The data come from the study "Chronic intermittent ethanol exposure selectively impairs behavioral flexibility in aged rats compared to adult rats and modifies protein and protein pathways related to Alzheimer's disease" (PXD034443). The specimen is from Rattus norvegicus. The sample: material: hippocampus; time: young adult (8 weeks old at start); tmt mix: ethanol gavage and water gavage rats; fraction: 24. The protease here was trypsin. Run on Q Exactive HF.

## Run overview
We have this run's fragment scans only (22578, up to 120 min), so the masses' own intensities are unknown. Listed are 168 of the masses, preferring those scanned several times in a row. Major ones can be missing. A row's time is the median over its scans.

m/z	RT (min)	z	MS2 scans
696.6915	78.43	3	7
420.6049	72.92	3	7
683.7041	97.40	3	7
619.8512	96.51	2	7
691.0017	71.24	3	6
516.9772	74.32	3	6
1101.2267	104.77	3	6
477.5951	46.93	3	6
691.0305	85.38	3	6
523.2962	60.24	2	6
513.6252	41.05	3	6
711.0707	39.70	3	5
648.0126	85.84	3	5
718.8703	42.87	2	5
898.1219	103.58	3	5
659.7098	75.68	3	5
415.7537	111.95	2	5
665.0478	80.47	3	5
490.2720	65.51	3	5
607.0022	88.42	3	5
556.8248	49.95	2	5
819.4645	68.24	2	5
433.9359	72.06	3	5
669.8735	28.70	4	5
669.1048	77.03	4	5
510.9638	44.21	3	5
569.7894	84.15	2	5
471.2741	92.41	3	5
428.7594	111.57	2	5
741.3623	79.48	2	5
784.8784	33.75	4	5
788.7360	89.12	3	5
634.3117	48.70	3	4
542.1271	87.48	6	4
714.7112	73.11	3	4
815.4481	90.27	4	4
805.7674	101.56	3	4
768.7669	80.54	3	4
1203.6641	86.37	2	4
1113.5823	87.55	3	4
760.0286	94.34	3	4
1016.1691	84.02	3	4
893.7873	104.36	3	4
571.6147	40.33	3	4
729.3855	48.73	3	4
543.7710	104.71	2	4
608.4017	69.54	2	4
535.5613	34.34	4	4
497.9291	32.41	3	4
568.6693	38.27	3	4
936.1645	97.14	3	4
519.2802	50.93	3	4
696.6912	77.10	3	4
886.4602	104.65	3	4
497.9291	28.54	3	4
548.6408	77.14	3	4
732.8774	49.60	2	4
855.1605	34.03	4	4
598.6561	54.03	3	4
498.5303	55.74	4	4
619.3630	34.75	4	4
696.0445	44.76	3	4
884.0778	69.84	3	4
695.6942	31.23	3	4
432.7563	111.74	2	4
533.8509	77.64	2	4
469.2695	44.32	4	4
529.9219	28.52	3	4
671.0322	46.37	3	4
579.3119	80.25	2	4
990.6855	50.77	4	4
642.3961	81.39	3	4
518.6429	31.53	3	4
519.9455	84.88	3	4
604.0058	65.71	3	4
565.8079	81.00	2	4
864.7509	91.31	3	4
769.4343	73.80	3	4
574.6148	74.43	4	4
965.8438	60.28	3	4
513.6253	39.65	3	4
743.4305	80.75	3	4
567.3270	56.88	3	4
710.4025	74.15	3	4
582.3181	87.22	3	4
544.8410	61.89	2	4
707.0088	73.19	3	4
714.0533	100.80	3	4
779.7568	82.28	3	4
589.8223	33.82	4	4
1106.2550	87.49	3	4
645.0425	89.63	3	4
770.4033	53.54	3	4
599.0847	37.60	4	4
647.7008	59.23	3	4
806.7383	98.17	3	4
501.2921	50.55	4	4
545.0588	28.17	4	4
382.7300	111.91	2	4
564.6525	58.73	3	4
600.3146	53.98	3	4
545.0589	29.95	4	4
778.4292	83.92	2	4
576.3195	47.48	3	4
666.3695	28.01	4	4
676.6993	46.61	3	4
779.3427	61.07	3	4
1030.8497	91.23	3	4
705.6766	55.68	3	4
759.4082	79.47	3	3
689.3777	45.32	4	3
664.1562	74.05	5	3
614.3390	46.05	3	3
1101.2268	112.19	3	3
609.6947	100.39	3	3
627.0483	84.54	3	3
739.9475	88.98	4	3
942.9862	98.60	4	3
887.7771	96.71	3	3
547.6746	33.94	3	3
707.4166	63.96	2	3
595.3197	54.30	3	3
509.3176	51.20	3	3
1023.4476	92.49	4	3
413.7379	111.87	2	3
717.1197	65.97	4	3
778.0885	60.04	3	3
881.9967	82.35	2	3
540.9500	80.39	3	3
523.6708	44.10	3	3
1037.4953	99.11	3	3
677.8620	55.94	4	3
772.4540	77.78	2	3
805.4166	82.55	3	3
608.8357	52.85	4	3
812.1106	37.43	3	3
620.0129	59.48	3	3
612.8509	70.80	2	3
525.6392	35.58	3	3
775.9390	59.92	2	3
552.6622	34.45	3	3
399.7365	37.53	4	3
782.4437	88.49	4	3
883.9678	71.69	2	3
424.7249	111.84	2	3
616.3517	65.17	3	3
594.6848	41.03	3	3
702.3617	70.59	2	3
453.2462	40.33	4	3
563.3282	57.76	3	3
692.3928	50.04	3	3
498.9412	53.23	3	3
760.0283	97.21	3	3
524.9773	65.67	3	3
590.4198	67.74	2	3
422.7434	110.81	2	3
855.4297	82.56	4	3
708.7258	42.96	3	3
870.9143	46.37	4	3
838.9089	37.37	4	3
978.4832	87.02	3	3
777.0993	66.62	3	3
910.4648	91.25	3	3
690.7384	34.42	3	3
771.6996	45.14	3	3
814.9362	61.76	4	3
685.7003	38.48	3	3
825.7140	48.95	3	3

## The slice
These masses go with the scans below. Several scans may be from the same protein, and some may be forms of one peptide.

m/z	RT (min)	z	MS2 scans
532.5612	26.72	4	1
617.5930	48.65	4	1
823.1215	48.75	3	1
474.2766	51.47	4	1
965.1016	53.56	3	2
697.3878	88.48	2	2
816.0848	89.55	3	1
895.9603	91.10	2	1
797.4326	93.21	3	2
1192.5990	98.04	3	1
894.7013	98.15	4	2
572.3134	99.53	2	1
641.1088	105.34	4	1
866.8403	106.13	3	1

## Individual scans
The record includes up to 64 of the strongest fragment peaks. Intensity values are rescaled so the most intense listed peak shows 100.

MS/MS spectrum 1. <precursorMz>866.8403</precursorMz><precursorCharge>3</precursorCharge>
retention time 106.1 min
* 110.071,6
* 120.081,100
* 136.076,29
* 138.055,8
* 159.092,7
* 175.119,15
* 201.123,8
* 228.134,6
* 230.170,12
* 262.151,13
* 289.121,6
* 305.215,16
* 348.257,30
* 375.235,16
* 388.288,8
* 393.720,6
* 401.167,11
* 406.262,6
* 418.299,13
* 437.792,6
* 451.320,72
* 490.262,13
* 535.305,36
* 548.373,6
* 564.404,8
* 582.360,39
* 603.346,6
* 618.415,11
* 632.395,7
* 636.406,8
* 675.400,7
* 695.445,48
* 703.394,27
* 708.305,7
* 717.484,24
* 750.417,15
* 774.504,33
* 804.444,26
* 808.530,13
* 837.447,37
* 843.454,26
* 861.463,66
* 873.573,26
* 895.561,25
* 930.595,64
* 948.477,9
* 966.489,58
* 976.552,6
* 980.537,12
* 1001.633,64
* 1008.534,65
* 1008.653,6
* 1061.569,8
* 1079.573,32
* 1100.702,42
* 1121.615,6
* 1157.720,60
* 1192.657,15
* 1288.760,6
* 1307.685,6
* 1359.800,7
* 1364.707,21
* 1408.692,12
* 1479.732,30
Peptide call: [TMTpro]-ITVVGVGAVGMAC[Carbamidomethyl]AISILMK[TMTpro] (99%)
Source protein: L-lactate dehydrogenase A chain (Ldha, P04642)
Matched peaks:
* 110.071,6 "n/a"
* 120.081,100 "n/a"
* 136.076,29 "n/a"
* 138.055,8 "n/a"
* 159.092,7 "n/a"
* 175.119,15 "n/a"
* 201.123,8 "n/a"
* 228.134,6 "int. VGA"
* 230.170,12 "n/a"
* 262.151,13 "n/a"
* 289.121,6 "n/a"
* 305.215,16 "tag ion"
* 348.257,30 "n/a"
* 375.235,16 "n/a"
* 388.288,8 "n/a"
* 393.720,6 "n/a"
* 401.167,11 "n/a"
* 406.262,6 "n/a"
* 418.299,13 "b1"
* 437.792,6 "n/a"
* 451.320,72 "y1"
* 490.262,13 "n/a"
* 535.305,36 "n/a"
* 548.373,6 "n/a"
* 564.404,8 "n/a"
* 582.360,39 "y2"
* 603.346,6 "n/a"
* 618.415,11 "b3"
* 632.395,7 "n/a"
* 636.406,8 "n/a"
* 675.400,7 "n/a"
* 695.445,48 "y3"
* 703.394,27 "n/a"
* 708.305,7 "n/a"
* 717.484,24 "b4"
* 750.417,15 "n/a"
* 774.504,33 "b5"
* 804.444,26 "n/a"
* 808.530,13 "y4"
* 837.447,37 "n/a"
* 843.454,26 "n/a"
* 861.463,66 "n/a"
* 873.573,26 "b6"
* 895.561,25 "y5"
* 930.595,64 "b7"
* 948.477,9 "n/a"
* 966.489,58 "n/a"
* 976.552,6 "n/a"
* 980.537,12 "n/a"
* 1001.633,64 "b8"
* 1008.534,65 "n/a"
* 1008.653,6 "y6"
* 1061.569,8 "n/a"
* 1079.573,32 "n/a"
* 1100.702,42 "b9"
* 1121.615,6 "n/a"
* 1157.720,60 "b10"
* 1192.657,15 "n/a"
* 1288.760,6 "b11"
* 1307.685,6 "n/a"
* 1359.800,7 "b12"
* 1364.707,21 "n/a"
* 1408.692,12 "n/a"
* 1479.732,30 "n/a"

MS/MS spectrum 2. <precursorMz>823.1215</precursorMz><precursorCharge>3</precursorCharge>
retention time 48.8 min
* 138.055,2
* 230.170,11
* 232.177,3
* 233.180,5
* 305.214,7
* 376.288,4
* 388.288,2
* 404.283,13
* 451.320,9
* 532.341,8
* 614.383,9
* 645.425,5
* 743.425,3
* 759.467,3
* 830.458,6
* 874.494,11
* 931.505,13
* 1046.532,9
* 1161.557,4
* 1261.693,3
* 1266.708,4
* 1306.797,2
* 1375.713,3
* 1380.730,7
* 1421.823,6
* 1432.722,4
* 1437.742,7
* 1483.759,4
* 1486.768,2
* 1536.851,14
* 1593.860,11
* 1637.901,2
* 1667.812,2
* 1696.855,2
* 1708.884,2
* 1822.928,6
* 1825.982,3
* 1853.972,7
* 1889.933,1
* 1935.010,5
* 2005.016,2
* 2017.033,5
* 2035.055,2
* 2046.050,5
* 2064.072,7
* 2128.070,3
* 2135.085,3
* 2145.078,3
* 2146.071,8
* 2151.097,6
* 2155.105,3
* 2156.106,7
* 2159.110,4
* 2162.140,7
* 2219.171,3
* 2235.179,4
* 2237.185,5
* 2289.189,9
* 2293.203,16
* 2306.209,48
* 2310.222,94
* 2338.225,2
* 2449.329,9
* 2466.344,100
Peptide call: [TMTpro]-VQINDK[TMTpro]DDTSEYK[TMTpro] (99%)
Source protein: Son of sevenless homolog 1 (Drosophila) (Sos1, A6H9Q3)
Matched peaks:
* 138.055,2 "n/a"
* 230.170,11 "n/a"
* 232.177,3 "n/a"
* 233.180,5 "n/a"
* 305.214,7 "tag ion"
* 376.288,4 "a1"
* 388.288,2 "n/a"
* 404.283,13 "b1"
* 451.320,9 "y1"
* 532.341,8 "b2"
* 614.383,9 "y2"
* 645.425,5 "b3"
* 743.425,3 "y3"
* 759.467,3 "b4"
* 830.458,6 "y4"
* 874.494,11 "b5"
* 931.505,13 "y5"
* 1046.532,9 "y6"
* 1161.557,4 "y7"
* 1261.693,3 "n/a"
* 1266.708,4 "n/a"
* 1306.797,2 "b6"
* 1375.713,3 "n/a"
* 1380.730,7 "n/a"
* 1421.823,6 "b7"
* 1432.722,4 "n/a"
* 1437.742,7 "n/a"
* 1483.759,4 "n/a"
* 1486.768,2 "n/a"
* 1536.851,14 "b8"
* 1593.860,11 "y8"
* 1637.901,2 "b9"
* 1667.812,2 "n/a"
* 1696.855,2 "n/a"
* 1708.884,2 "y9"
* 1822.928,6 "y10"
* 1825.982,3 "a11"
* 1853.972,7 "b11"
* 1889.933,1 "n/a"
* 1935.010,5 "n/a"
* 2005.016,2 "n/a"
* 2017.033,5 "b12"
* 2035.055,2 "n/a"
* 2046.050,5 "y12-H2O"
* 2064.072,7 "y12"
* 2128.070,3 "n/a"
* 2135.085,3 "n/a"
* 2145.078,3 "n/a"
* 2146.071,8 "n/a"
* 2151.097,6 "n/a"
* 2155.105,3 "n/a"
* 2156.106,7 "n/a"
* 2159.110,4 "n/a"
* 2162.140,7 "n/a"
* 2219.171,3 "n/a"
* 2235.179,4 "n/a"
* 2237.185,5 "n/a"
* 2289.189,9 "n/a"
* 2293.203,16 "n/a"
* 2306.209,48 "n/a"
* 2310.222,94 "n/a"
* 2338.225,2 "n/a"
* 2449.329,9 "n/a"
* 2466.344,100 "n/a"

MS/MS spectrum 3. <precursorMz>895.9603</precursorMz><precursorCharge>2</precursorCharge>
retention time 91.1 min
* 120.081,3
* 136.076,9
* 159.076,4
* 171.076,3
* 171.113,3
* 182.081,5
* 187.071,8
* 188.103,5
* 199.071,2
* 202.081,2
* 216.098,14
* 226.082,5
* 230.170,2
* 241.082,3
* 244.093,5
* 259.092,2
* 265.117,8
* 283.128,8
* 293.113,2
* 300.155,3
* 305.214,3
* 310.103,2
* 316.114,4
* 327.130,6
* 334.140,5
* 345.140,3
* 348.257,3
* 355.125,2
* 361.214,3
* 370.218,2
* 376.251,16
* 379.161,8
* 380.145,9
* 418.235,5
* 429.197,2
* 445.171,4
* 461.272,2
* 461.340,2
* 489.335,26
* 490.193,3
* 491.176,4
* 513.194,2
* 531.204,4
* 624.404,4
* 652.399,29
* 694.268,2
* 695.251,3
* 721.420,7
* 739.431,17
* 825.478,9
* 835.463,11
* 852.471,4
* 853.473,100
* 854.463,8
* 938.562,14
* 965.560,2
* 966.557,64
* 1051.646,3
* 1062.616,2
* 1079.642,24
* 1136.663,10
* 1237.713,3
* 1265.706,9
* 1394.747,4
Peptide call: [TMTpro]-ALYSNILGEENTY (99%)
Source protein: Solute carrier family 25 member 3 (Slc25a3, P16036)
Matched peaks:
* 120.081,3 "n/a"
* 136.076,9 "imm. Y"
* 159.076,4 "int. GE-CO"
* 171.076,3 "n/a"
* 171.113,3 "int. LG"
* 182.081,5 "y1"
* 187.071,8 "int. GE"
* 188.103,5 "int. NT-CO"
* 199.071,2 "n/a"
* 202.081,2 "int. SN"
* 216.098,14 "int. NT"
* 226.082,5 "int. EN-H2O"
* 230.170,2 "n/a"
* 241.082,3 "int. EE-H2O"
* 244.093,5 "int. EN"
* 259.092,2 "int. EE"
* 265.117,8 "y2-H2O"
* 283.128,8 "y2"
* 293.113,2 "n/a"
* 300.155,3 "int. LGE"
* 305.214,3 "tag ion"
* 310.103,2 "n/a"
* 316.114,4 "int. GEE"
* 327.130,6 "int. ENT-H2O"
* 334.140,5 "n/a"
* 345.140,3 "int. ENT"
* 348.257,3 "a1"
* 355.125,2 "n/a"
* 361.214,3 "n/a"
* 370.218,2 "n/a"
* 376.251,16 "b1"
* 379.161,8 "y3-H2O"
* 380.145,9 "y3-NH3"
* 418.235,5 "n/a"
* 429.197,2 "int. LGEE"
* 445.171,4 "n/a"
* 461.272,2 "n/a"
* 461.340,2 "a2"
* 489.335,26 "b2"
* 490.193,3 "n/a"
* 491.176,4 "n/a"
* 513.194,2 "n/a"
* 531.204,4 "n/a"
* 624.404,4 "a3"
* 652.399,29 "b3"
* 694.268,2 "y6-H2O"
* 695.251,3 "y6-NH3"
* 721.420,7 "b4-H2O"
* 739.431,17 "b4"
* 825.478,9 "a5"
* 835.463,11 "b5-H2O"
* 852.471,4 "n/a"
* 853.473,100 "b5"
* 854.463,8 "n/a"
* 938.562,14 "a6"
* 965.560,2 "n/a"
* 966.557,64 "b6"
* 1051.646,3 "a7"
* 1062.616,2 "b7-NH3"
* 1079.642,24 "b7"
* 1136.663,10 "b8"
* 1237.713,3 "a9"
* 1265.706,9 "b9"
* 1394.747,4 "b10"

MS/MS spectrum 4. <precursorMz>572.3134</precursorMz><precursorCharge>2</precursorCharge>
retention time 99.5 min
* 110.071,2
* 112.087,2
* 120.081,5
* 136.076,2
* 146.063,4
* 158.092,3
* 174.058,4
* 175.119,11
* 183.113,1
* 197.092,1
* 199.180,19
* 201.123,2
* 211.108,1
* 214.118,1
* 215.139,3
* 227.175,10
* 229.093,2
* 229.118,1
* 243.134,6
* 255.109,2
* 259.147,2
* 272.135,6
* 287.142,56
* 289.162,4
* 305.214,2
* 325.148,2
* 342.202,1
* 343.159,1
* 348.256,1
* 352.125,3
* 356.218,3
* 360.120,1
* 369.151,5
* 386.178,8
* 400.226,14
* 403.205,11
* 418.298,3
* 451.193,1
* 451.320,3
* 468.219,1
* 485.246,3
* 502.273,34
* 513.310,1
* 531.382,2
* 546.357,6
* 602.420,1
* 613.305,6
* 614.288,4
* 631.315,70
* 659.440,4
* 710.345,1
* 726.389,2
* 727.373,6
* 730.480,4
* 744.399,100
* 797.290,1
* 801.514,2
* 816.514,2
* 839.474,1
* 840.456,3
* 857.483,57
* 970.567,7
Peptide call: [Acetyl]-MILLEVNNR (99%)
Source protein: Actin-related protein 2/3 complex subunit 2 (Arpc2, P85970)
Matched peaks:
* 110.071,2 "n/a"
* 112.087,2 "imm. R-NH3"
* 120.081,5 "n/a"
* 136.076,2 "n/a"
* 146.063,4 "a1"
* 158.092,3 "y1-NH3"
* 174.058,4 "b1"
* 175.119,11 "y1"
* 183.113,1 "n/a"
* 197.092,1 "n/a"
* 199.180,19 "int. IL-CO"
* 201.123,2 "int. EV-CO"
* 211.108,1 "int. EV-H2O"
* 214.118,1 "int. VN"
* 215.139,3 "int. LE-CO"
* 227.175,10 "int. IL"
* 229.093,2 "int. NN"
* 229.118,1 "int. EV"
* 243.134,6 "int. LE"
* 255.109,2 "n/a"
* 259.147,2 "a2"
* 272.135,6 "y2-NH3"
* 287.142,56 "b2"
* 289.162,4 "y2"
* 305.214,2 "n/a"
* 325.148,2 "int. EVN-H2O"
* 342.202,1 "int. LEV"
* 343.159,1 "int. EVN"
* 348.256,1 "n/a"
* 352.125,3 "n/a"
* 356.218,3 "int. LLE"
* 360.120,1 "n/a"
* 369.151,5 "n/a"
* 386.178,8 "y3-NH3"
* 400.226,14 "b3"
* 403.205,11 "y3"
* 418.298,3 "n/a"
* 451.193,1 "n/a"
* 451.320,3 "n/a"
* 468.219,1 "n/a"
* 485.246,3 "y4-NH3"
* 502.273,34 "y4"
* 513.310,1 "b4"
* 531.382,2 "n/a"
* 546.357,6 "n/a"
* 602.420,1 "n/a"
* 613.305,6 "y5-H2O"
* 614.288,4 "y5-NH3"
* 631.315,70 "y5"
* 659.440,4 "n/a"
* 710.345,1 "n/a"
* 726.389,2 "y6-H2O"
* 727.373,6 "y6-NH3"
* 730.480,4 "n/a"
* 744.399,100 "y6"
* 797.290,1 "n/a"
* 801.514,2 "n/a"
* 816.514,2 "n/a"
* 839.474,1 "y7-H2O"
* 840.456,3 "y7-NH3"
* 857.483,57 "y7"
* 970.567,7 "y8"

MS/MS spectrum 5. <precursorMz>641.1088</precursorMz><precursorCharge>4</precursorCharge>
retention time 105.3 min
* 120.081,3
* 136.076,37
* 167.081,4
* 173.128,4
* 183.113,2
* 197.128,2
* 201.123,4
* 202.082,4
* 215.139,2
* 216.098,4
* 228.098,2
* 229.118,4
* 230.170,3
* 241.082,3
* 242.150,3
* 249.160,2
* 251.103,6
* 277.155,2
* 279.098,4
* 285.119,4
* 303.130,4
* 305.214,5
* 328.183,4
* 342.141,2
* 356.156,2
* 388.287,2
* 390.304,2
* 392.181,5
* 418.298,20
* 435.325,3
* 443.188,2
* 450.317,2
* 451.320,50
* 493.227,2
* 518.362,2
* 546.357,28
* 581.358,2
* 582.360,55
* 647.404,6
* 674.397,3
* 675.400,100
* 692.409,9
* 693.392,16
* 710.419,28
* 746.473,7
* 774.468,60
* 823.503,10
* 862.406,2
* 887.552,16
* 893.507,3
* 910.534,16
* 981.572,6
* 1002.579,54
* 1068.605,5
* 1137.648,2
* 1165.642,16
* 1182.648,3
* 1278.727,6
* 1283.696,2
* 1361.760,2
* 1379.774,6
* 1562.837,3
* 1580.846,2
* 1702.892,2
Peptide call: [TMTpro]-LQEVLDYLTNSASLQMK[TMTpro] (99%)
Source protein: NEDD8-activating enzyme E1 catalytic subunit (Uba3, Q99MI7)
Matched peaks:
* 120.081,3 "n/a"
* 136.076,37 "imm. Y"
* 167.081,4 "n/a"
* 173.128,4 "int. SL-CO"
* 183.113,2 "int. SL-H2O"
* 197.128,2 "int. LT-H2O"
* 201.123,4 "int. SL"
* 202.082,4 "int. NS"
* 215.139,2 "int. LT"
* 216.098,4 "int. TN"
* 228.098,2 "n/a"
* 229.118,4 "int. EV"
* 230.170,3 "n/a"
* 241.082,3 "n/a"
* 242.150,3 "int. LQ"
* 249.160,2 "int. YL-CO"
* 251.103,6 "int. DY-CO"
* 277.155,2 "int. YL"
* 279.098,4 "int. DY"
* 285.119,4 "int. TNS-H2O"
* 303.130,4 "int. TNS"
* 305.214,5 "tag ion"
* 328.183,4 "n/a"
* 342.141,2 "n/a"
* 356.156,2 "n/a"
* 388.287,2 "n/a"
* 390.304,2 "a1"
* 392.181,5 "int. LDY"
* 418.298,20 "b1"
* 435.325,3 "n/a"
* 443.188,2 "n/a"
* 450.317,2 "n/a"
* 451.320,50 "y1"
* 493.227,2 "int. DYLT"
* 518.362,2 "a2"
* 546.357,28 "b2"
* 581.358,2 "n/a"
* 582.360,55 "y2"
* 647.404,6 "a3"
* 674.397,3 "n/a"
* 675.400,100 "b3"
* 692.409,9 "y3-H2O"
* 693.392,16 "y3-NH3"
* 710.419,28 "y3"
* 746.473,7 "a4"
* 774.468,60 "b4"
* 823.503,10 "y4"
* 862.406,2 "n/a"
* 887.552,16 "b5"
* 893.507,3 "y5-NH3"
* 910.534,16 "y5"
* 981.572,6 "y6"
* 1002.579,54 "b6"
* 1068.605,5 "y7"
* 1137.648,2 "a7"
* 1165.642,16 "b7"
* 1182.648,3 "y8"
* 1278.727,6 "b8"
* 1283.696,2 "y9"
* 1361.760,2 "b9-H2O"
* 1379.774,6 "b9"
* 1562.837,3 "b11-H2O"
* 1580.846,2 "b11"
* 1702.892,2 "n/a"

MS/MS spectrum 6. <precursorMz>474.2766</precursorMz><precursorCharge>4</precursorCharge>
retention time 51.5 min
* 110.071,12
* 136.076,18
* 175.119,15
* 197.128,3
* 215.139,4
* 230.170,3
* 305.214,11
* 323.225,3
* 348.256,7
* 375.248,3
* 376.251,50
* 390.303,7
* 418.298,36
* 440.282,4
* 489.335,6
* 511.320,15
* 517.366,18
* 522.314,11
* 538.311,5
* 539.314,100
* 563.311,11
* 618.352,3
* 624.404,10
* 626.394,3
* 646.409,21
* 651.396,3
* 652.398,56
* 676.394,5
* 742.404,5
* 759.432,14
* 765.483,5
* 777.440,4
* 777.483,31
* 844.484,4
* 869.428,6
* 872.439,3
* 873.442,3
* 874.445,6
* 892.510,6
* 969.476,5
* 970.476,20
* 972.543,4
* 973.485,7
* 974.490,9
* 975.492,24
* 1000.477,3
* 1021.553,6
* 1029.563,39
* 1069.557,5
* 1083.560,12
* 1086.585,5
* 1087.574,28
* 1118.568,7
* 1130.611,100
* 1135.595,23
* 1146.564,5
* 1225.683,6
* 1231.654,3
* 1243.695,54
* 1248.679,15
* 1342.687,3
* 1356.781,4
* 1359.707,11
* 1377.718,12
Peptide call: [TMTpro]-LVELNEDVRPHIR (99%)
Source protein: CTD small phosphatase-like protein 2 (Ctdspl2, Q5XIK8)
Matched peaks:
* 110.071,12 "imm. H"
* 136.076,18 "n/a"
* 175.119,15 "y1"
* 197.128,3 "n/a"
* 215.139,4 "n/a"
* 230.170,3 "n/a"
* 305.214,11 "tag ion"
* 323.225,3 "n/a"
* 348.256,7 "n/a"
* 375.248,3 "n/a"
* 376.251,50 "n/a"
* 390.303,7 "a1"
* 418.298,36 "b1"
* 440.282,4 "n/a"
* 489.335,6 "n/a"
* 511.320,15 "n/a"
* 517.366,18 "b2"
* 522.314,11 "y4"
* 538.311,5 "n/a"
* 539.314,100 "n/a"
* 563.311,11 "n/a"
* 618.352,3 "n/a"
* 624.404,10 "n/a"
* 626.394,3 "n/a"
* 646.409,21 "b3"
* 651.396,3 "n/a"
* 652.398,56 "n/a"
* 676.394,5 "n/a"
* 742.404,5 "n/a"
* 759.432,14 "n/a"
* 765.483,5 "n/a"
* 777.440,4 "n/a"
* 777.483,31 "y6"
* 844.484,4 "n/a"
* 869.428,6 "n/a"
* 872.439,3 "n/a"
* 873.442,3 "n/a"
* 874.445,6 "n/a"
* 892.510,6 "y7"
* 969.476,5 "n/a"
* 970.476,20 "n/a"
* 972.543,4 "n/a"
* 973.485,7 "n/a"
* 974.490,9 "n/a"
* 975.492,24 "n/a"
* 1000.477,3 "n/a"
* 1021.553,6 "y8"
* 1029.563,39 "n/a"
* 1069.557,5 "n/a"
* 1083.560,12 "n/a"
* 1086.585,5 "n/a"
* 1087.574,28 "n/a"
* 1118.568,7 "y9-NH3"
* 1130.611,100 "n/a"
* 1135.595,23 "y9"
* 1146.564,5 "n/a"
* 1225.683,6 "n/a"
* 1231.654,3 "y10-NH3"
* 1243.695,54 "n/a"
* 1248.679,15 "y10"
* 1342.687,3 "n/a"
* 1356.781,4 "n/a"
* 1359.707,11 "y11-H2O"
* 1377.718,12 "y11"

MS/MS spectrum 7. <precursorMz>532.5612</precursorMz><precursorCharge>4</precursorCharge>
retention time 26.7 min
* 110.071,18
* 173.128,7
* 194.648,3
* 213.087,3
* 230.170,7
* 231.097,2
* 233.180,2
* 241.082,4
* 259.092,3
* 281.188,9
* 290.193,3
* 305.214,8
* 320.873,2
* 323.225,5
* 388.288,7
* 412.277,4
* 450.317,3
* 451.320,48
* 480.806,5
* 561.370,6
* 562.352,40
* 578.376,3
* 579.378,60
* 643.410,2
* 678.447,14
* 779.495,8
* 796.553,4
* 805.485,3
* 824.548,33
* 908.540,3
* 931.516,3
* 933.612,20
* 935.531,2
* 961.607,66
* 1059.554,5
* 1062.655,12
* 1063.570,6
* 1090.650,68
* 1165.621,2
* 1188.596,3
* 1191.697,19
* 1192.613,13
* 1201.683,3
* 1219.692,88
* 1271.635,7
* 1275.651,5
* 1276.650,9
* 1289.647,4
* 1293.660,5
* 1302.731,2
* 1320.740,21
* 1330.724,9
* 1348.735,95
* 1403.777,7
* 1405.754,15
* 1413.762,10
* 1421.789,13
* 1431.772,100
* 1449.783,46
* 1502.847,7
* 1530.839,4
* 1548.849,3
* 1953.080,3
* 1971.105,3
Peptide call: [TMTpro]-SK[TMTpro]HEEETVQK[TMTpro] (99%)
Source protein: Rab3 GTPase-activating protein non-catalytic subunit (Rab3gap2, Q5U1Z0)
Matched peaks:
* 110.071,18 "imm. H"
* 173.128,7 "n/a"
* 194.648,3 "n/a"
* 213.087,3 "int. ET-H2O"
* 230.170,7 "n/a"
* 231.097,2 "int. ET"
* 233.180,2 "n/a"
* 241.082,4 "int. EE-H2O"
* 259.092,3 "int. EE"
* 281.188,9 "n/a"
* 290.193,3 "y2^2"
* 305.214,8 "tag ion"
* 320.873,2 "n/a"
* 323.225,5 "n/a"
* 388.288,7 "n/a"
* 412.277,4 "n/a"
* 450.317,3 "n/a"
* 451.320,48 "y1"
* 480.806,5 "n/a"
* 561.370,6 "y2-H2O"
* 562.352,40 "y2-NH3"
* 578.376,3 "n/a"
* 579.378,60 "y2"
* 643.410,2 "n/a"
* 678.447,14 "y3"
* 779.495,8 "y4"
* 796.553,4 "a2"
* 805.485,3 "n/a"
* 824.548,33 "b2"
* 908.540,3 "y5"
* 931.516,3 "n/a"
* 933.612,20 "a3"
* 935.531,2 "n/a"
* 961.607,66 "b3"
* 1059.554,5 "n/a"
* 1062.655,12 "a4"
* 1063.570,6 "n/a"
* 1090.650,68 "b4"
* 1165.621,2 "n/a"
* 1188.596,3 "n/a"
* 1191.697,19 "a5"
* 1192.613,13 "n/a"
* 1201.683,3 "b5-H2O"
* 1219.692,88 "b5"
* 1271.635,7 "n/a"
* 1275.651,5 "n/a"
* 1276.650,9 "n/a"
* 1289.647,4 "n/a"
* 1293.660,5 "n/a"
* 1302.731,2 "n/a"
* 1320.740,21 "a6"
* 1330.724,9 "b6-H2O"
* 1348.735,95 "b6"
* 1403.777,7 "n/a"
* 1405.754,15 "n/a"
* 1413.762,10 "n/a"
* 1421.789,13 "a7"
* 1431.772,100 "b7-H2O"
* 1449.783,46 "b7"
* 1502.847,7 "n/a"
* 1530.839,4 "b8-H2O"
* 1548.849,3 "b8"
* 1953.080,3 "n/a"
* 1971.105,3 "n/a"

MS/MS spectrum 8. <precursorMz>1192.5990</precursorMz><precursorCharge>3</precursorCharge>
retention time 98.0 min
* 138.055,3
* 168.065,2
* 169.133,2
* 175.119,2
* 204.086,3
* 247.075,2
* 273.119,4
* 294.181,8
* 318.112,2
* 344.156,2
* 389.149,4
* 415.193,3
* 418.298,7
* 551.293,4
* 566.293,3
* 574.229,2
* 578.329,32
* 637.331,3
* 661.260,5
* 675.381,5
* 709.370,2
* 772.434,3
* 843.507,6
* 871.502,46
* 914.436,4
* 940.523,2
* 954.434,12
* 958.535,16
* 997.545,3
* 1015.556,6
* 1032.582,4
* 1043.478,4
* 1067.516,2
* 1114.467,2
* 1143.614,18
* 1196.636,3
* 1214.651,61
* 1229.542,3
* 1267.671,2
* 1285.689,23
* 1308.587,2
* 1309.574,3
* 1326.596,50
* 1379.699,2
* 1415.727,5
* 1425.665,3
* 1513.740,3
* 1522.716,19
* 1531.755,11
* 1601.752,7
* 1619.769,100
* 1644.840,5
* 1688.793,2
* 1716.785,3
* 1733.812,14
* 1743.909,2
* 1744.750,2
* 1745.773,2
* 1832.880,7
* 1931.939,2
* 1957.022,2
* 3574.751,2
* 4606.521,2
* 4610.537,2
Peptide call: [TMTpro]-LC[Carbamidomethyl]PPVSGQAAMDIVVNPPVPGEESFEQFTR (99%)
Source protein: alanine transaminase (Gpt2, Q7TP13)
Matched peaks:
* 138.055,3 "n/a"
* 168.065,2 "n/a"
* 169.133,2 "n/a"
* 175.119,2 "y1"
* 204.086,3 "n/a"
* 247.075,2 "int. MD"
* 273.119,4 "int. SGQ"
* 294.181,8 "int. PPV"
* 318.112,2 "int. AMD"
* 344.156,2 "int. SGQA"
* 389.149,4 "int. AAMD"
* 415.193,3 "n/a"
* 418.298,7 "b1"
* 551.293,4 "y4"
* 566.293,3 "int. PPVSGQ"
* 574.229,2 "n/a"
* 578.329,32 "b2"
* 637.331,3 "n/a"
* 661.260,5 "n/a"
* 675.381,5 "b3"
* 709.370,2 "n/a"
* 772.434,3 "b4"
* 843.507,6 "a5"
* 871.502,46 "b5"
* 914.436,4 "y7"
* 940.523,2 "b6-H2O"
* 954.434,12 "n/a"
* 958.535,16 "b6"
* 997.545,3 "b7-H2O"
* 1015.556,6 "b7"
* 1032.582,4 "n/a"
* 1043.478,4 "y8"
* 1067.516,2 "n/a"
* 1114.467,2 "n/a"
* 1143.614,18 "b8"
* 1196.636,3 "b9-H2O"
* 1214.651,61 "b9"
* 1229.542,3 "y10"
* 1267.671,2 "b10-H2O"
* 1285.689,23 "b10"
* 1308.587,2 "y11-H2O"
* 1309.574,3 "y11-NH3"
* 1326.596,50 "y11"
* 1379.699,2 "n/a"
* 1415.727,5 "n/a"
* 1425.665,3 "y12"
* 1513.740,3 "b12-H2O"
* 1522.716,19 "y13"
* 1531.755,11 "b12"
* 1601.752,7 "y14-H2O"
* 1619.769,100 "y14"
* 1644.840,5 "b13"
* 1688.793,2 "n/a"
* 1716.785,3 "y15-NH3"
* 1733.812,14 "y15"
* 1743.909,2 "b14"
* 1744.750,2 "n/a"
* 1745.773,2 "n/a"
* 1832.880,7 "y16"
* 1931.939,2 "y17"
* 1957.022,2 "b16"
* 3574.751,2 "n/a"
* 4606.521,2 "n/a"
* 4610.537,2 "n/a"

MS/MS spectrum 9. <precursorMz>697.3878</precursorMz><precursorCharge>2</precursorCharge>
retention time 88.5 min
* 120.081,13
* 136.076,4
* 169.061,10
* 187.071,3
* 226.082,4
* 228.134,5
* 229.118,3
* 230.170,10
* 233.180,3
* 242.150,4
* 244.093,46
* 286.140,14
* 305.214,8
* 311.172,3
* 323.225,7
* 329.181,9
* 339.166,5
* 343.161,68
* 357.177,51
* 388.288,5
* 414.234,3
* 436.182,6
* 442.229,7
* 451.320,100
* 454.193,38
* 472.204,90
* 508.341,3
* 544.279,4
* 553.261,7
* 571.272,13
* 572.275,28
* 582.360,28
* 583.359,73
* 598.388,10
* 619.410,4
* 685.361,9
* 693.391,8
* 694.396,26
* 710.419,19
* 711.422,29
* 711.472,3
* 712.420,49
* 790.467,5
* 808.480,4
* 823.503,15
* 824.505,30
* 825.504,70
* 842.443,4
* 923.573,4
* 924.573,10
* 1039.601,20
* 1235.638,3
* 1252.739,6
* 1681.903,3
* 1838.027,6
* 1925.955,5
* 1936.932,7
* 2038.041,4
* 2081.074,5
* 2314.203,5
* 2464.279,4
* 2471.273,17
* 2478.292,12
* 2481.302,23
Peptide call: [Acetyl]-SGGLDVLQMK[TMTpro] (99%)
Source protein: Small ribosomal subunit protein uS2 (Rpsa, P38983)
Matched peaks:
* 120.081,13 "n/a"
* 136.076,4 "n/a"
* 169.061,10 "b2-H2O"
* 187.071,3 "b2"
* 226.082,4 "b3-H2O"
* 228.134,5 "int. GGL"
* 229.118,3 "n/a"
* 230.170,10 "n/a"
* 233.180,3 "n/a"
* 242.150,4 "n/a"
* 244.093,46 "b3"
* 286.140,14 "int. GLD"
* 305.214,8 "tag ion"
* 311.172,3 "n/a"
* 323.225,7 "n/a"
* 329.181,9 "a4"
* 339.166,5 "b4-H2O"
* 343.161,68 "int. GGLD"
* 357.177,51 "b4"
* 388.288,5 "n/a"
* 414.234,3 "n/a"
* 436.182,6 "n/a"
* 442.229,7 "n/a"
* 451.320,100 "y1"
* 454.193,38 "b5-H2O"
* 472.204,90 "b5"
* 508.341,3 "n/a"
* 544.279,4 "n/a"
* 553.261,7 "b6-H2O"
* 571.272,13 "b6"
* 572.275,28 "n/a"
* 582.360,28 "y2"
* 583.359,73 "n/a"
* 598.388,10 "n/a"
* 619.410,4 "n/a"
* 685.361,9 "n/a"
* 693.391,8 "y3-NH3"
* 694.396,26 "n/a"
* 710.419,19 "y3"
* 711.422,29 "n/a"
* 711.472,3 "n/a"
* 712.420,49 "n/a"
* 790.467,5 "n/a"
* 808.480,4 "n/a"
* 823.503,15 "y4"
* 824.505,30 "n/a"
* 825.504,70 "n/a"
* 842.443,4 "n/a"
* 923.573,4 "n/a"
* 924.573,10 "n/a"
* 1039.601,20 "n/a"
* 1235.638,3 "n/a"
* 1252.739,6 "n/a"
* 1681.903,3 "n/a"
* 1838.027,6 "n/a"
* 1925.955,5 "n/a"
* 1936.932,7 "n/a"
* 2038.041,4 "n/a"
* 2081.074,5 "n/a"
* 2314.203,5 "n/a"
* 2464.279,4 "n/a"
* 2471.273,17 "n/a"
* 2478.292,12 "n/a"
* 2481.302,23 "n/a"

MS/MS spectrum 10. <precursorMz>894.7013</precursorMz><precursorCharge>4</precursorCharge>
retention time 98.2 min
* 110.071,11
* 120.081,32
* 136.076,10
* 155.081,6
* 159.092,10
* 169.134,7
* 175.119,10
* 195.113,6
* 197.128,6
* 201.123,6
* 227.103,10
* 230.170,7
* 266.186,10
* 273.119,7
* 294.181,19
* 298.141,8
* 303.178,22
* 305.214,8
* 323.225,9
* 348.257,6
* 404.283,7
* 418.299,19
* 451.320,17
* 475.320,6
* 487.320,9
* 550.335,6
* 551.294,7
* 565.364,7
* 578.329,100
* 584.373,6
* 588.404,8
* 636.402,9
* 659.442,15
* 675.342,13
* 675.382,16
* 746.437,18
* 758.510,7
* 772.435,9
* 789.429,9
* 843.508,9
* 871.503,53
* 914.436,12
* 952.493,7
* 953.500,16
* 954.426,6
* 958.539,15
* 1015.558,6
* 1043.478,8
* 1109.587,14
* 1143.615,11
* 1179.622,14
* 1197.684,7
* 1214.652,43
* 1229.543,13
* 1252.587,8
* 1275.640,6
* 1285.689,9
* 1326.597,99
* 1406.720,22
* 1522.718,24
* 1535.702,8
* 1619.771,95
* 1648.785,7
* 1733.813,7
The same neutral mass as scan 8, in a different charge state and at about the same time. The peaks in common include that scan's y4, y7, y8, y10, y11, y13, y14 and y15.
Peptide call: [TMTpro]-LC[Carbamidomethyl]PPVSGQAAMDIVVNPPVPGEESFEQFTR (99%)
Source protein: alanine transaminase (Gpt2, Q7TP13)
Matched peaks:
* 110.071,11 "n/a"
* 120.081,32 "imm. F"
* 136.076,10 "n/a"
* 155.081,6 "int. PG"
* 159.092,10 "n/a"
* 169.134,7 "int. PV-CO"
* 175.119,10 "y1"
* 195.113,6 "int. PP"
* 197.128,6 "int. PV"
* 201.123,6 "n/a"
* 227.103,10 "n/a"
* 230.170,7 "n/a"
* 266.186,10 "n/a"
* 273.119,7 "int. SGQ"
* 294.181,19 "int. PPV"
* 298.141,8 "n/a"
* 303.178,22 "n/a"
* 305.214,8 "tag ion"
* 323.225,9 "n/a"
* 348.257,6 "n/a"
* 404.283,7 "n/a"
* 418.299,19 "b1"
* 451.320,17 "n/a"
* 475.320,6 "n/a"
* 487.320,9 "n/a"
* 550.335,6 "a2"
* 551.294,7 "y4"
* 565.364,7 "n/a"
* 578.329,100 "b2"
* 584.373,6 "n/a"
* 588.404,8 "n/a"
* 636.402,9 "n/a"
* 659.442,15 "n/a"
* 675.342,13 "n/a"
* 675.382,16 "b3"
* 746.437,18 "n/a"
* 758.510,7 "n/a"
* 772.435,9 "b4"
* 789.429,9 "n/a"
* 843.508,9 "a5"
* 871.503,53 "b5"
* 914.436,12 "y7"
* 952.493,7 "n/a"
* 953.500,16 "n/a"
* 954.426,6 "n/a"
* 958.539,15 "b6"
* 1015.558,6 "b7"
* 1043.478,8 "y8"
* 1109.587,14 "n/a"
* 1143.615,11 "b8"
* 1179.622,14 "n/a"
* 1197.684,7 "n/a"
* 1214.652,43 "b9"
* 1229.543,13 "y10"
* 1252.587,8 "n/a"
* 1275.640,6 "n/a"
* 1285.689,9 "b10"
* 1326.597,99 "y11"
* 1406.720,22 "n/a"
* 1522.718,24 "y13"
* 1535.702,8 "n/a"
* 1619.771,95 "y14"
* 1648.785,7 "n/a"
* 1733.813,7 "y15"

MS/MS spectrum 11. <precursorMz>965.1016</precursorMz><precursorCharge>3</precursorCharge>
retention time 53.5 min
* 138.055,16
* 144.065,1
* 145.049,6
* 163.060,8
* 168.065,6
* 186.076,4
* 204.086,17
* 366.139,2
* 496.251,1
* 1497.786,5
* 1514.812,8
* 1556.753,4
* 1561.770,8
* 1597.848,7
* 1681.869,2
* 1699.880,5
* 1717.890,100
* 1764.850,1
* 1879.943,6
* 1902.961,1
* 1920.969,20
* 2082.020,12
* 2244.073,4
Peptide call: unidentified

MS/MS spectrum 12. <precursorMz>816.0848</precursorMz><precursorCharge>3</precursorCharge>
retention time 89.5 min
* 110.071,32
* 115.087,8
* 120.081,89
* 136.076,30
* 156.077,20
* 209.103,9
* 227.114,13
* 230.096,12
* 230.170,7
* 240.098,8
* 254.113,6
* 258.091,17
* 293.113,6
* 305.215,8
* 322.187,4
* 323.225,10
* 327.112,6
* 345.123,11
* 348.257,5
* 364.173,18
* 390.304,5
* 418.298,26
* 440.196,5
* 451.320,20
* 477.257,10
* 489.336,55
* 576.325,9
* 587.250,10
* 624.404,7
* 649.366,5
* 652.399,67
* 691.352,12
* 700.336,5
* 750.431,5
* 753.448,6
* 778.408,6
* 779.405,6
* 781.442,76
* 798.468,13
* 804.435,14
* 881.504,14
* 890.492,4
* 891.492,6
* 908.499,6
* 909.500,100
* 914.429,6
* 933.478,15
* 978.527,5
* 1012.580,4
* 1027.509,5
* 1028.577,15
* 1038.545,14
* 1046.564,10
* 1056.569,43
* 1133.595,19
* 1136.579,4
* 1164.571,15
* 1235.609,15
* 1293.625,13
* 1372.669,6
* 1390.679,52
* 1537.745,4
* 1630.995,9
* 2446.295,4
Peptide call: [TMTpro]-LAYEQFPC[Carbamidomethyl]SLELDVLHAH (99%)
Source protein: Rab3 GTPase-activating protein non-catalytic subunit (Rab3gap2, Q5U1Z0)
Matched peaks:
* 110.071,32 "imm. H"
* 115.087,8 "n/a"
* 120.081,89 "imm. F"
* 136.076,30 "imm. Y"
* 156.077,20 "y1"
* 209.103,9 "y2-H2O"
* 227.114,13 "y2"
* 230.096,12 "int. PC[Carbamidomethyl]-CO"
* 230.170,7 "n/a"
* 240.098,8 "n/a"
* 254.113,6 "n/a"
* 258.091,17 "int. PC[Carbamidomethyl]"
* 293.113,6 "int. YE"
* 305.215,8 "tag ion"
* 322.187,4 "int. LHA"
* 323.225,10 "n/a"
* 327.112,6 "int. PC[Carbamidomethyl]S-H2O"
* 345.123,11 "int. PC[Carbamidomethyl]S"
* 348.257,5 "n/a"
* 364.173,18 "y3"
* 390.304,5 "a1"
* 418.298,26 "b1"
* 440.196,5 "n/a"
* 451.320,20 "n/a"
* 477.257,10 "y4"
* 489.336,55 "b2"
* 576.325,9 "y5"
* 587.250,10 "int. PC[Carbamidomethyl]SLE"
* 624.404,7 "a3"
* 649.366,5 "n/a"
* 652.399,67 "b3"
* 691.352,12 "y6"
* 700.336,5 "int. PC[Carbamidomethyl]SLEL"
* 750.431,5 "n/a"
* 753.448,6 "a4"
* 778.408,6 "n/a"
* 779.405,6 "n/a"
* 781.442,76 "b4"
* 798.468,13 "n/a"
* 804.435,14 "y7"
* 881.504,14 "a5"
* 890.492,4 "n/a"
* 891.492,6 "b5-H2O"
* 908.499,6 "n/a"
* 909.500,100 "b5"
* 914.429,6 "n/a"
* 933.478,15 "y8"
* 978.527,5 "n/a"
* 1012.580,4 "n/a"
* 1027.509,5 "n/a"
* 1028.577,15 "a6"
* 1038.545,14 "n/a"
* 1046.564,10 "y9"
* 1056.569,43 "b6"
* 1133.595,19 "y10"
* 1136.579,4 "n/a"
* 1164.571,15 "n/a"
* 1235.609,15 "n/a"
* 1293.625,13 "y11"
* 1372.669,6 "y12-H2O"
* 1390.679,52 "y12"
* 1537.745,4 "y13"
* 1630.995,9 "n/a"
* 2446.295,4 "n/a"

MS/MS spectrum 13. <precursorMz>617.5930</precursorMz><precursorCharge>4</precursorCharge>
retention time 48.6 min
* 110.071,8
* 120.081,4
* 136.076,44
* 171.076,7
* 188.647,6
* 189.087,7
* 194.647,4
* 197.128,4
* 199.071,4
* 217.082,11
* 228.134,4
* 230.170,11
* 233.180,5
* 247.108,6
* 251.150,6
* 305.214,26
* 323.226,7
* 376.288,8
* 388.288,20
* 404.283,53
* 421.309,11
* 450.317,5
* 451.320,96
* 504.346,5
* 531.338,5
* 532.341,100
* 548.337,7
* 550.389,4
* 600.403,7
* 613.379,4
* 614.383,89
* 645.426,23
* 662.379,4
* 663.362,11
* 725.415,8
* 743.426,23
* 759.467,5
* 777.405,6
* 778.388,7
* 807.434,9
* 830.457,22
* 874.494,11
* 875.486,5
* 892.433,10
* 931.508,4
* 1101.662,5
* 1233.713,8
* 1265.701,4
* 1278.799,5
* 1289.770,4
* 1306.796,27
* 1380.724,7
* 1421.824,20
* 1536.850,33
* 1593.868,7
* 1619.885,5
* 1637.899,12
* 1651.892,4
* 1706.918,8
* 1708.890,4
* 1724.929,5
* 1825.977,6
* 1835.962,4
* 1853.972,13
The same neutral mass as scan 2, in a different charge state and at about the same time. Recurring here: scan 2's b11, y1, y2, y3, y4, y5, y8 and y9.
Peptide call: [TMTpro]-VQINDK[TMTpro]DDTSEYK[TMTpro] (99%)
Source protein: Son of sevenless homolog 1 (Drosophila) (Sos1, A6H9Q3)
Matched peaks:
* 110.071,8 "n/a"
* 120.081,4 "n/a"
* 136.076,44 "imm. Y"
* 171.076,7 "int. TS-H2O"
* 188.647,6 "n/a"
* 189.087,7 "int. TS"
* 194.647,4 "n/a"
* 197.128,4 "n/a"
* 199.071,4 "int. DT-H2O"
* 217.082,11 "int. DT"
* 228.134,4 "int. IN"
* 230.170,11 "n/a"
* 233.180,5 "n/a"
* 247.108,6 "n/a"
* 251.150,6 "n/a"
* 305.214,26 "tag ion"
* 323.226,7 "n/a"
* 376.288,8 "a1"
* 388.288,20 "n/a"
* 404.283,53 "b1"
* 421.309,11 "n/a"
* 450.317,5 "n/a"
* 451.320,96 "y1"
* 504.346,5 "a2"
* 531.338,5 "n/a"
* 532.341,100 "b2"
* 548.337,7 "int. DK[TMTpro]"
* 550.389,4 "n/a"
* 600.403,7 "n/a"
* 613.379,4 "n/a"
* 614.383,89 "y2"
* 645.426,23 "b3"
* 662.379,4 "int. NDK[TMTpro]"
* 663.362,11 "int. DK[TMTpro]D"
* 725.415,8 "y3-H2O"
* 743.426,23 "y3"
* 759.467,5 "b4"
* 777.405,6 "int. NDK[TMTpro]D"
* 778.388,7 "int. DK[TMTpro]DD"
* 807.434,9 "n/a"
* 830.457,22 "y4"
* 874.494,11 "b5"
* 875.486,5 "n/a"
* 892.433,10 "n/a"
* 931.508,4 "y5"
* 1101.662,5 "n/a"
* 1233.713,8 "n/a"
* 1265.701,4 "n/a"
* 1278.799,5 "a6"
* 1289.770,4 "b6-NH3"
* 1306.796,27 "b6"
* 1380.724,7 "n/a"
* 1421.824,20 "b7"
* 1536.850,33 "b8"
* 1593.868,7 "y8"
* 1619.885,5 "b9-H2O"
* 1637.899,12 "b9"
* 1651.892,4 "n/a"
* 1706.918,8 "b10-H2O"
* 1708.890,4 "y9"
* 1724.929,5 "b10"
* 1825.977,6 "a11"
* 1835.962,4 "b11-H2O"
* 1853.972,13 "b11"

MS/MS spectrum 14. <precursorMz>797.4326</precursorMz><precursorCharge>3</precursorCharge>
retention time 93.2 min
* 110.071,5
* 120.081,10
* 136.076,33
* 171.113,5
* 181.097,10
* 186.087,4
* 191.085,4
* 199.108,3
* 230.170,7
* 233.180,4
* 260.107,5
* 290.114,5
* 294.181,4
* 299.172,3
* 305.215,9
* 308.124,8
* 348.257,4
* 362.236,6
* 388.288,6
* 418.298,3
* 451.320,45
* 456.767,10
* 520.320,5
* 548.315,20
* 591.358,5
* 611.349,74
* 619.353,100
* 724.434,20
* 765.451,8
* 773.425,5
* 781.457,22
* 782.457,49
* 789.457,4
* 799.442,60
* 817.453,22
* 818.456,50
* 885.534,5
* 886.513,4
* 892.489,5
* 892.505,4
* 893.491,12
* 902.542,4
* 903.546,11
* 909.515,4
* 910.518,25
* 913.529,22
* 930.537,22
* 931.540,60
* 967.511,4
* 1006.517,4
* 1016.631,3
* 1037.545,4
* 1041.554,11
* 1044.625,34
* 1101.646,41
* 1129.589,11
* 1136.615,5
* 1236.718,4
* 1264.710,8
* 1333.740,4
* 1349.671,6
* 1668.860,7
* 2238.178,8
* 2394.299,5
Peptide call: [TMTpro]-GWAPTLIGYSMQGLC[Carbamidomethyl]K[TMTpro] (99%)
Source protein: Solute carrier family 25 member 3 (Slc25a3, P16036)
Matched peaks:
* 110.071,5 "n/a"
* 120.081,10 "n/a"
* 136.076,33 "imm. Y"
* 171.113,5 "int. IG"
* 181.097,10 "int. PT-H2O"
* 186.087,4 "int. QG"
* 191.085,4 "n/a"
* 199.108,3 "int. PT"
* 230.170,7 "n/a"
* 233.180,4 "n/a"
* 260.107,5 "int. MQ"
* 290.114,5 "int. GYS-H2O"
* 294.181,4 "n/a"
* 299.172,3 "int. QGL"
* 305.215,9 "tag ion"
* 308.124,8 "int. GYS"
* 348.257,4 "n/a"
* 362.236,6 "b1"
* 388.288,6 "n/a"
* 418.298,3 "n/a"
* 451.320,45 "y1"
* 456.767,10 "n/a"
* 520.320,5 "a2"
* 548.315,20 "b2"
* 591.358,5 "a3"
* 611.349,74 "y2"
* 619.353,100 "b3"
* 724.434,20 "y3"
* 765.451,8 "n/a"
* 773.425,5 "n/a"
* 781.457,22 "y4"
* 782.457,49 "n/a"
* 789.457,4 "a5"
* 799.442,60 "b5-H2O"
* 817.453,22 "b5"
* 818.456,50 "n/a"
* 885.534,5 "n/a"
* 886.513,4 "n/a"
* 892.489,5 "y5-NH3"
* 892.505,4 "n/a"
* 893.491,12 "n/a"
* 902.542,4 "a6"
* 903.546,11 "n/a"
* 909.515,4 "y5"
* 910.518,25 "n/a"
* 913.529,22 "n/a"
* 930.537,22 "b6"
* 931.540,60 "n/a"
* 967.511,4 "n/a"
* 1006.517,4 "y15-NH3^2"
* 1016.631,3 "n/a"
* 1037.545,4 "n/a"
* 1041.554,11 "n/a"
* 1044.625,34 "n/a"
* 1101.646,41 "n/a"
* 1129.589,11 "n/a"
* 1136.615,5 "n/a"
* 1236.718,4 "n/a"
* 1264.710,8 "n/a"
* 1333.740,4 "n/a"
* 1349.671,6 "n/a"
* 1668.860,7 "n/a"
* 2238.178,8 "n/a"
* 2394.299,5 "n/a"

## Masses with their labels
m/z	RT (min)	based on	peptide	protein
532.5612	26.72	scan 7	[TMTpro]-SK[TMTpro]HEEETVQK[TMTpro]	Rab3gap2
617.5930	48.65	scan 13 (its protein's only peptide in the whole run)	[TMTpro]-VQINDK[TMTpro]DDTSEYK[TMTpro]	Sos1 (rests on one peptide)
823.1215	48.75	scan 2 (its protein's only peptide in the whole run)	[TMTpro]-VQINDK[TMTpro]DDTSEYK[TMTpro]	Sos1 (rests on one peptide)
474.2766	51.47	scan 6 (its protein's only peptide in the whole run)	[TMTpro]-LVELNEDVRPHIR	Ctdspl2 (rests on one peptide)
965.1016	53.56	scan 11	unassigned	-
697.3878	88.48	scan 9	[Acetyl]-SGGLDVLQMK[TMTpro]	Rpsa
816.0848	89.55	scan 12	[TMTpro]-LAYEQFPC[Carbamidomethyl]SLELDVLHAH	Rab3gap2
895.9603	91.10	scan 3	[TMTpro]-ALYSNILGEENTY	Slc25a3
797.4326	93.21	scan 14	[TMTpro]-GWAPTLIGYSMQGLC[Carbamidomethyl]K[TMTpro]	Slc25a3
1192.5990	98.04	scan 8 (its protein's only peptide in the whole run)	[TMTpro]-LC[Carbamidomethyl]PPVSGQAAMDIVVNPPVPGEESFEQFTR	Gpt2 (rests on one peptide)
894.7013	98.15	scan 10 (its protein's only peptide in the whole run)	[TMTpro]-LC[Carbamidomethyl]PPVSGQAAMDIVVNPPVPGEESFEQFTR	Gpt2 (rests on one peptide)
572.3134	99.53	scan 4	[Acetyl]-MILLEVNNR	Arpc2
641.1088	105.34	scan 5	[TMTpro]-LQEVLDYLTNSASLQMK[TMTpro]	Uba3
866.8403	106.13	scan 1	[TMTpro]-ITVVGVGAVGMAC[Carbamidomethyl]AISILMK[TMTpro]	Ldha

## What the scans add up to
- Scans 3 and 14: 2 peptides of Solute carrier family 25 member 3 (Slc25a3, P16036). These scans cover residues 116-131 and 140-152 of its 356 residues.
- Scans 7 and 12: 2 peptides of Rab3 GTPase-activating protein non-catalytic subunit (Rab3gap2, Q5U1Z0). These scans cover residues 352-361 and 996-1013 of its 1386 residues.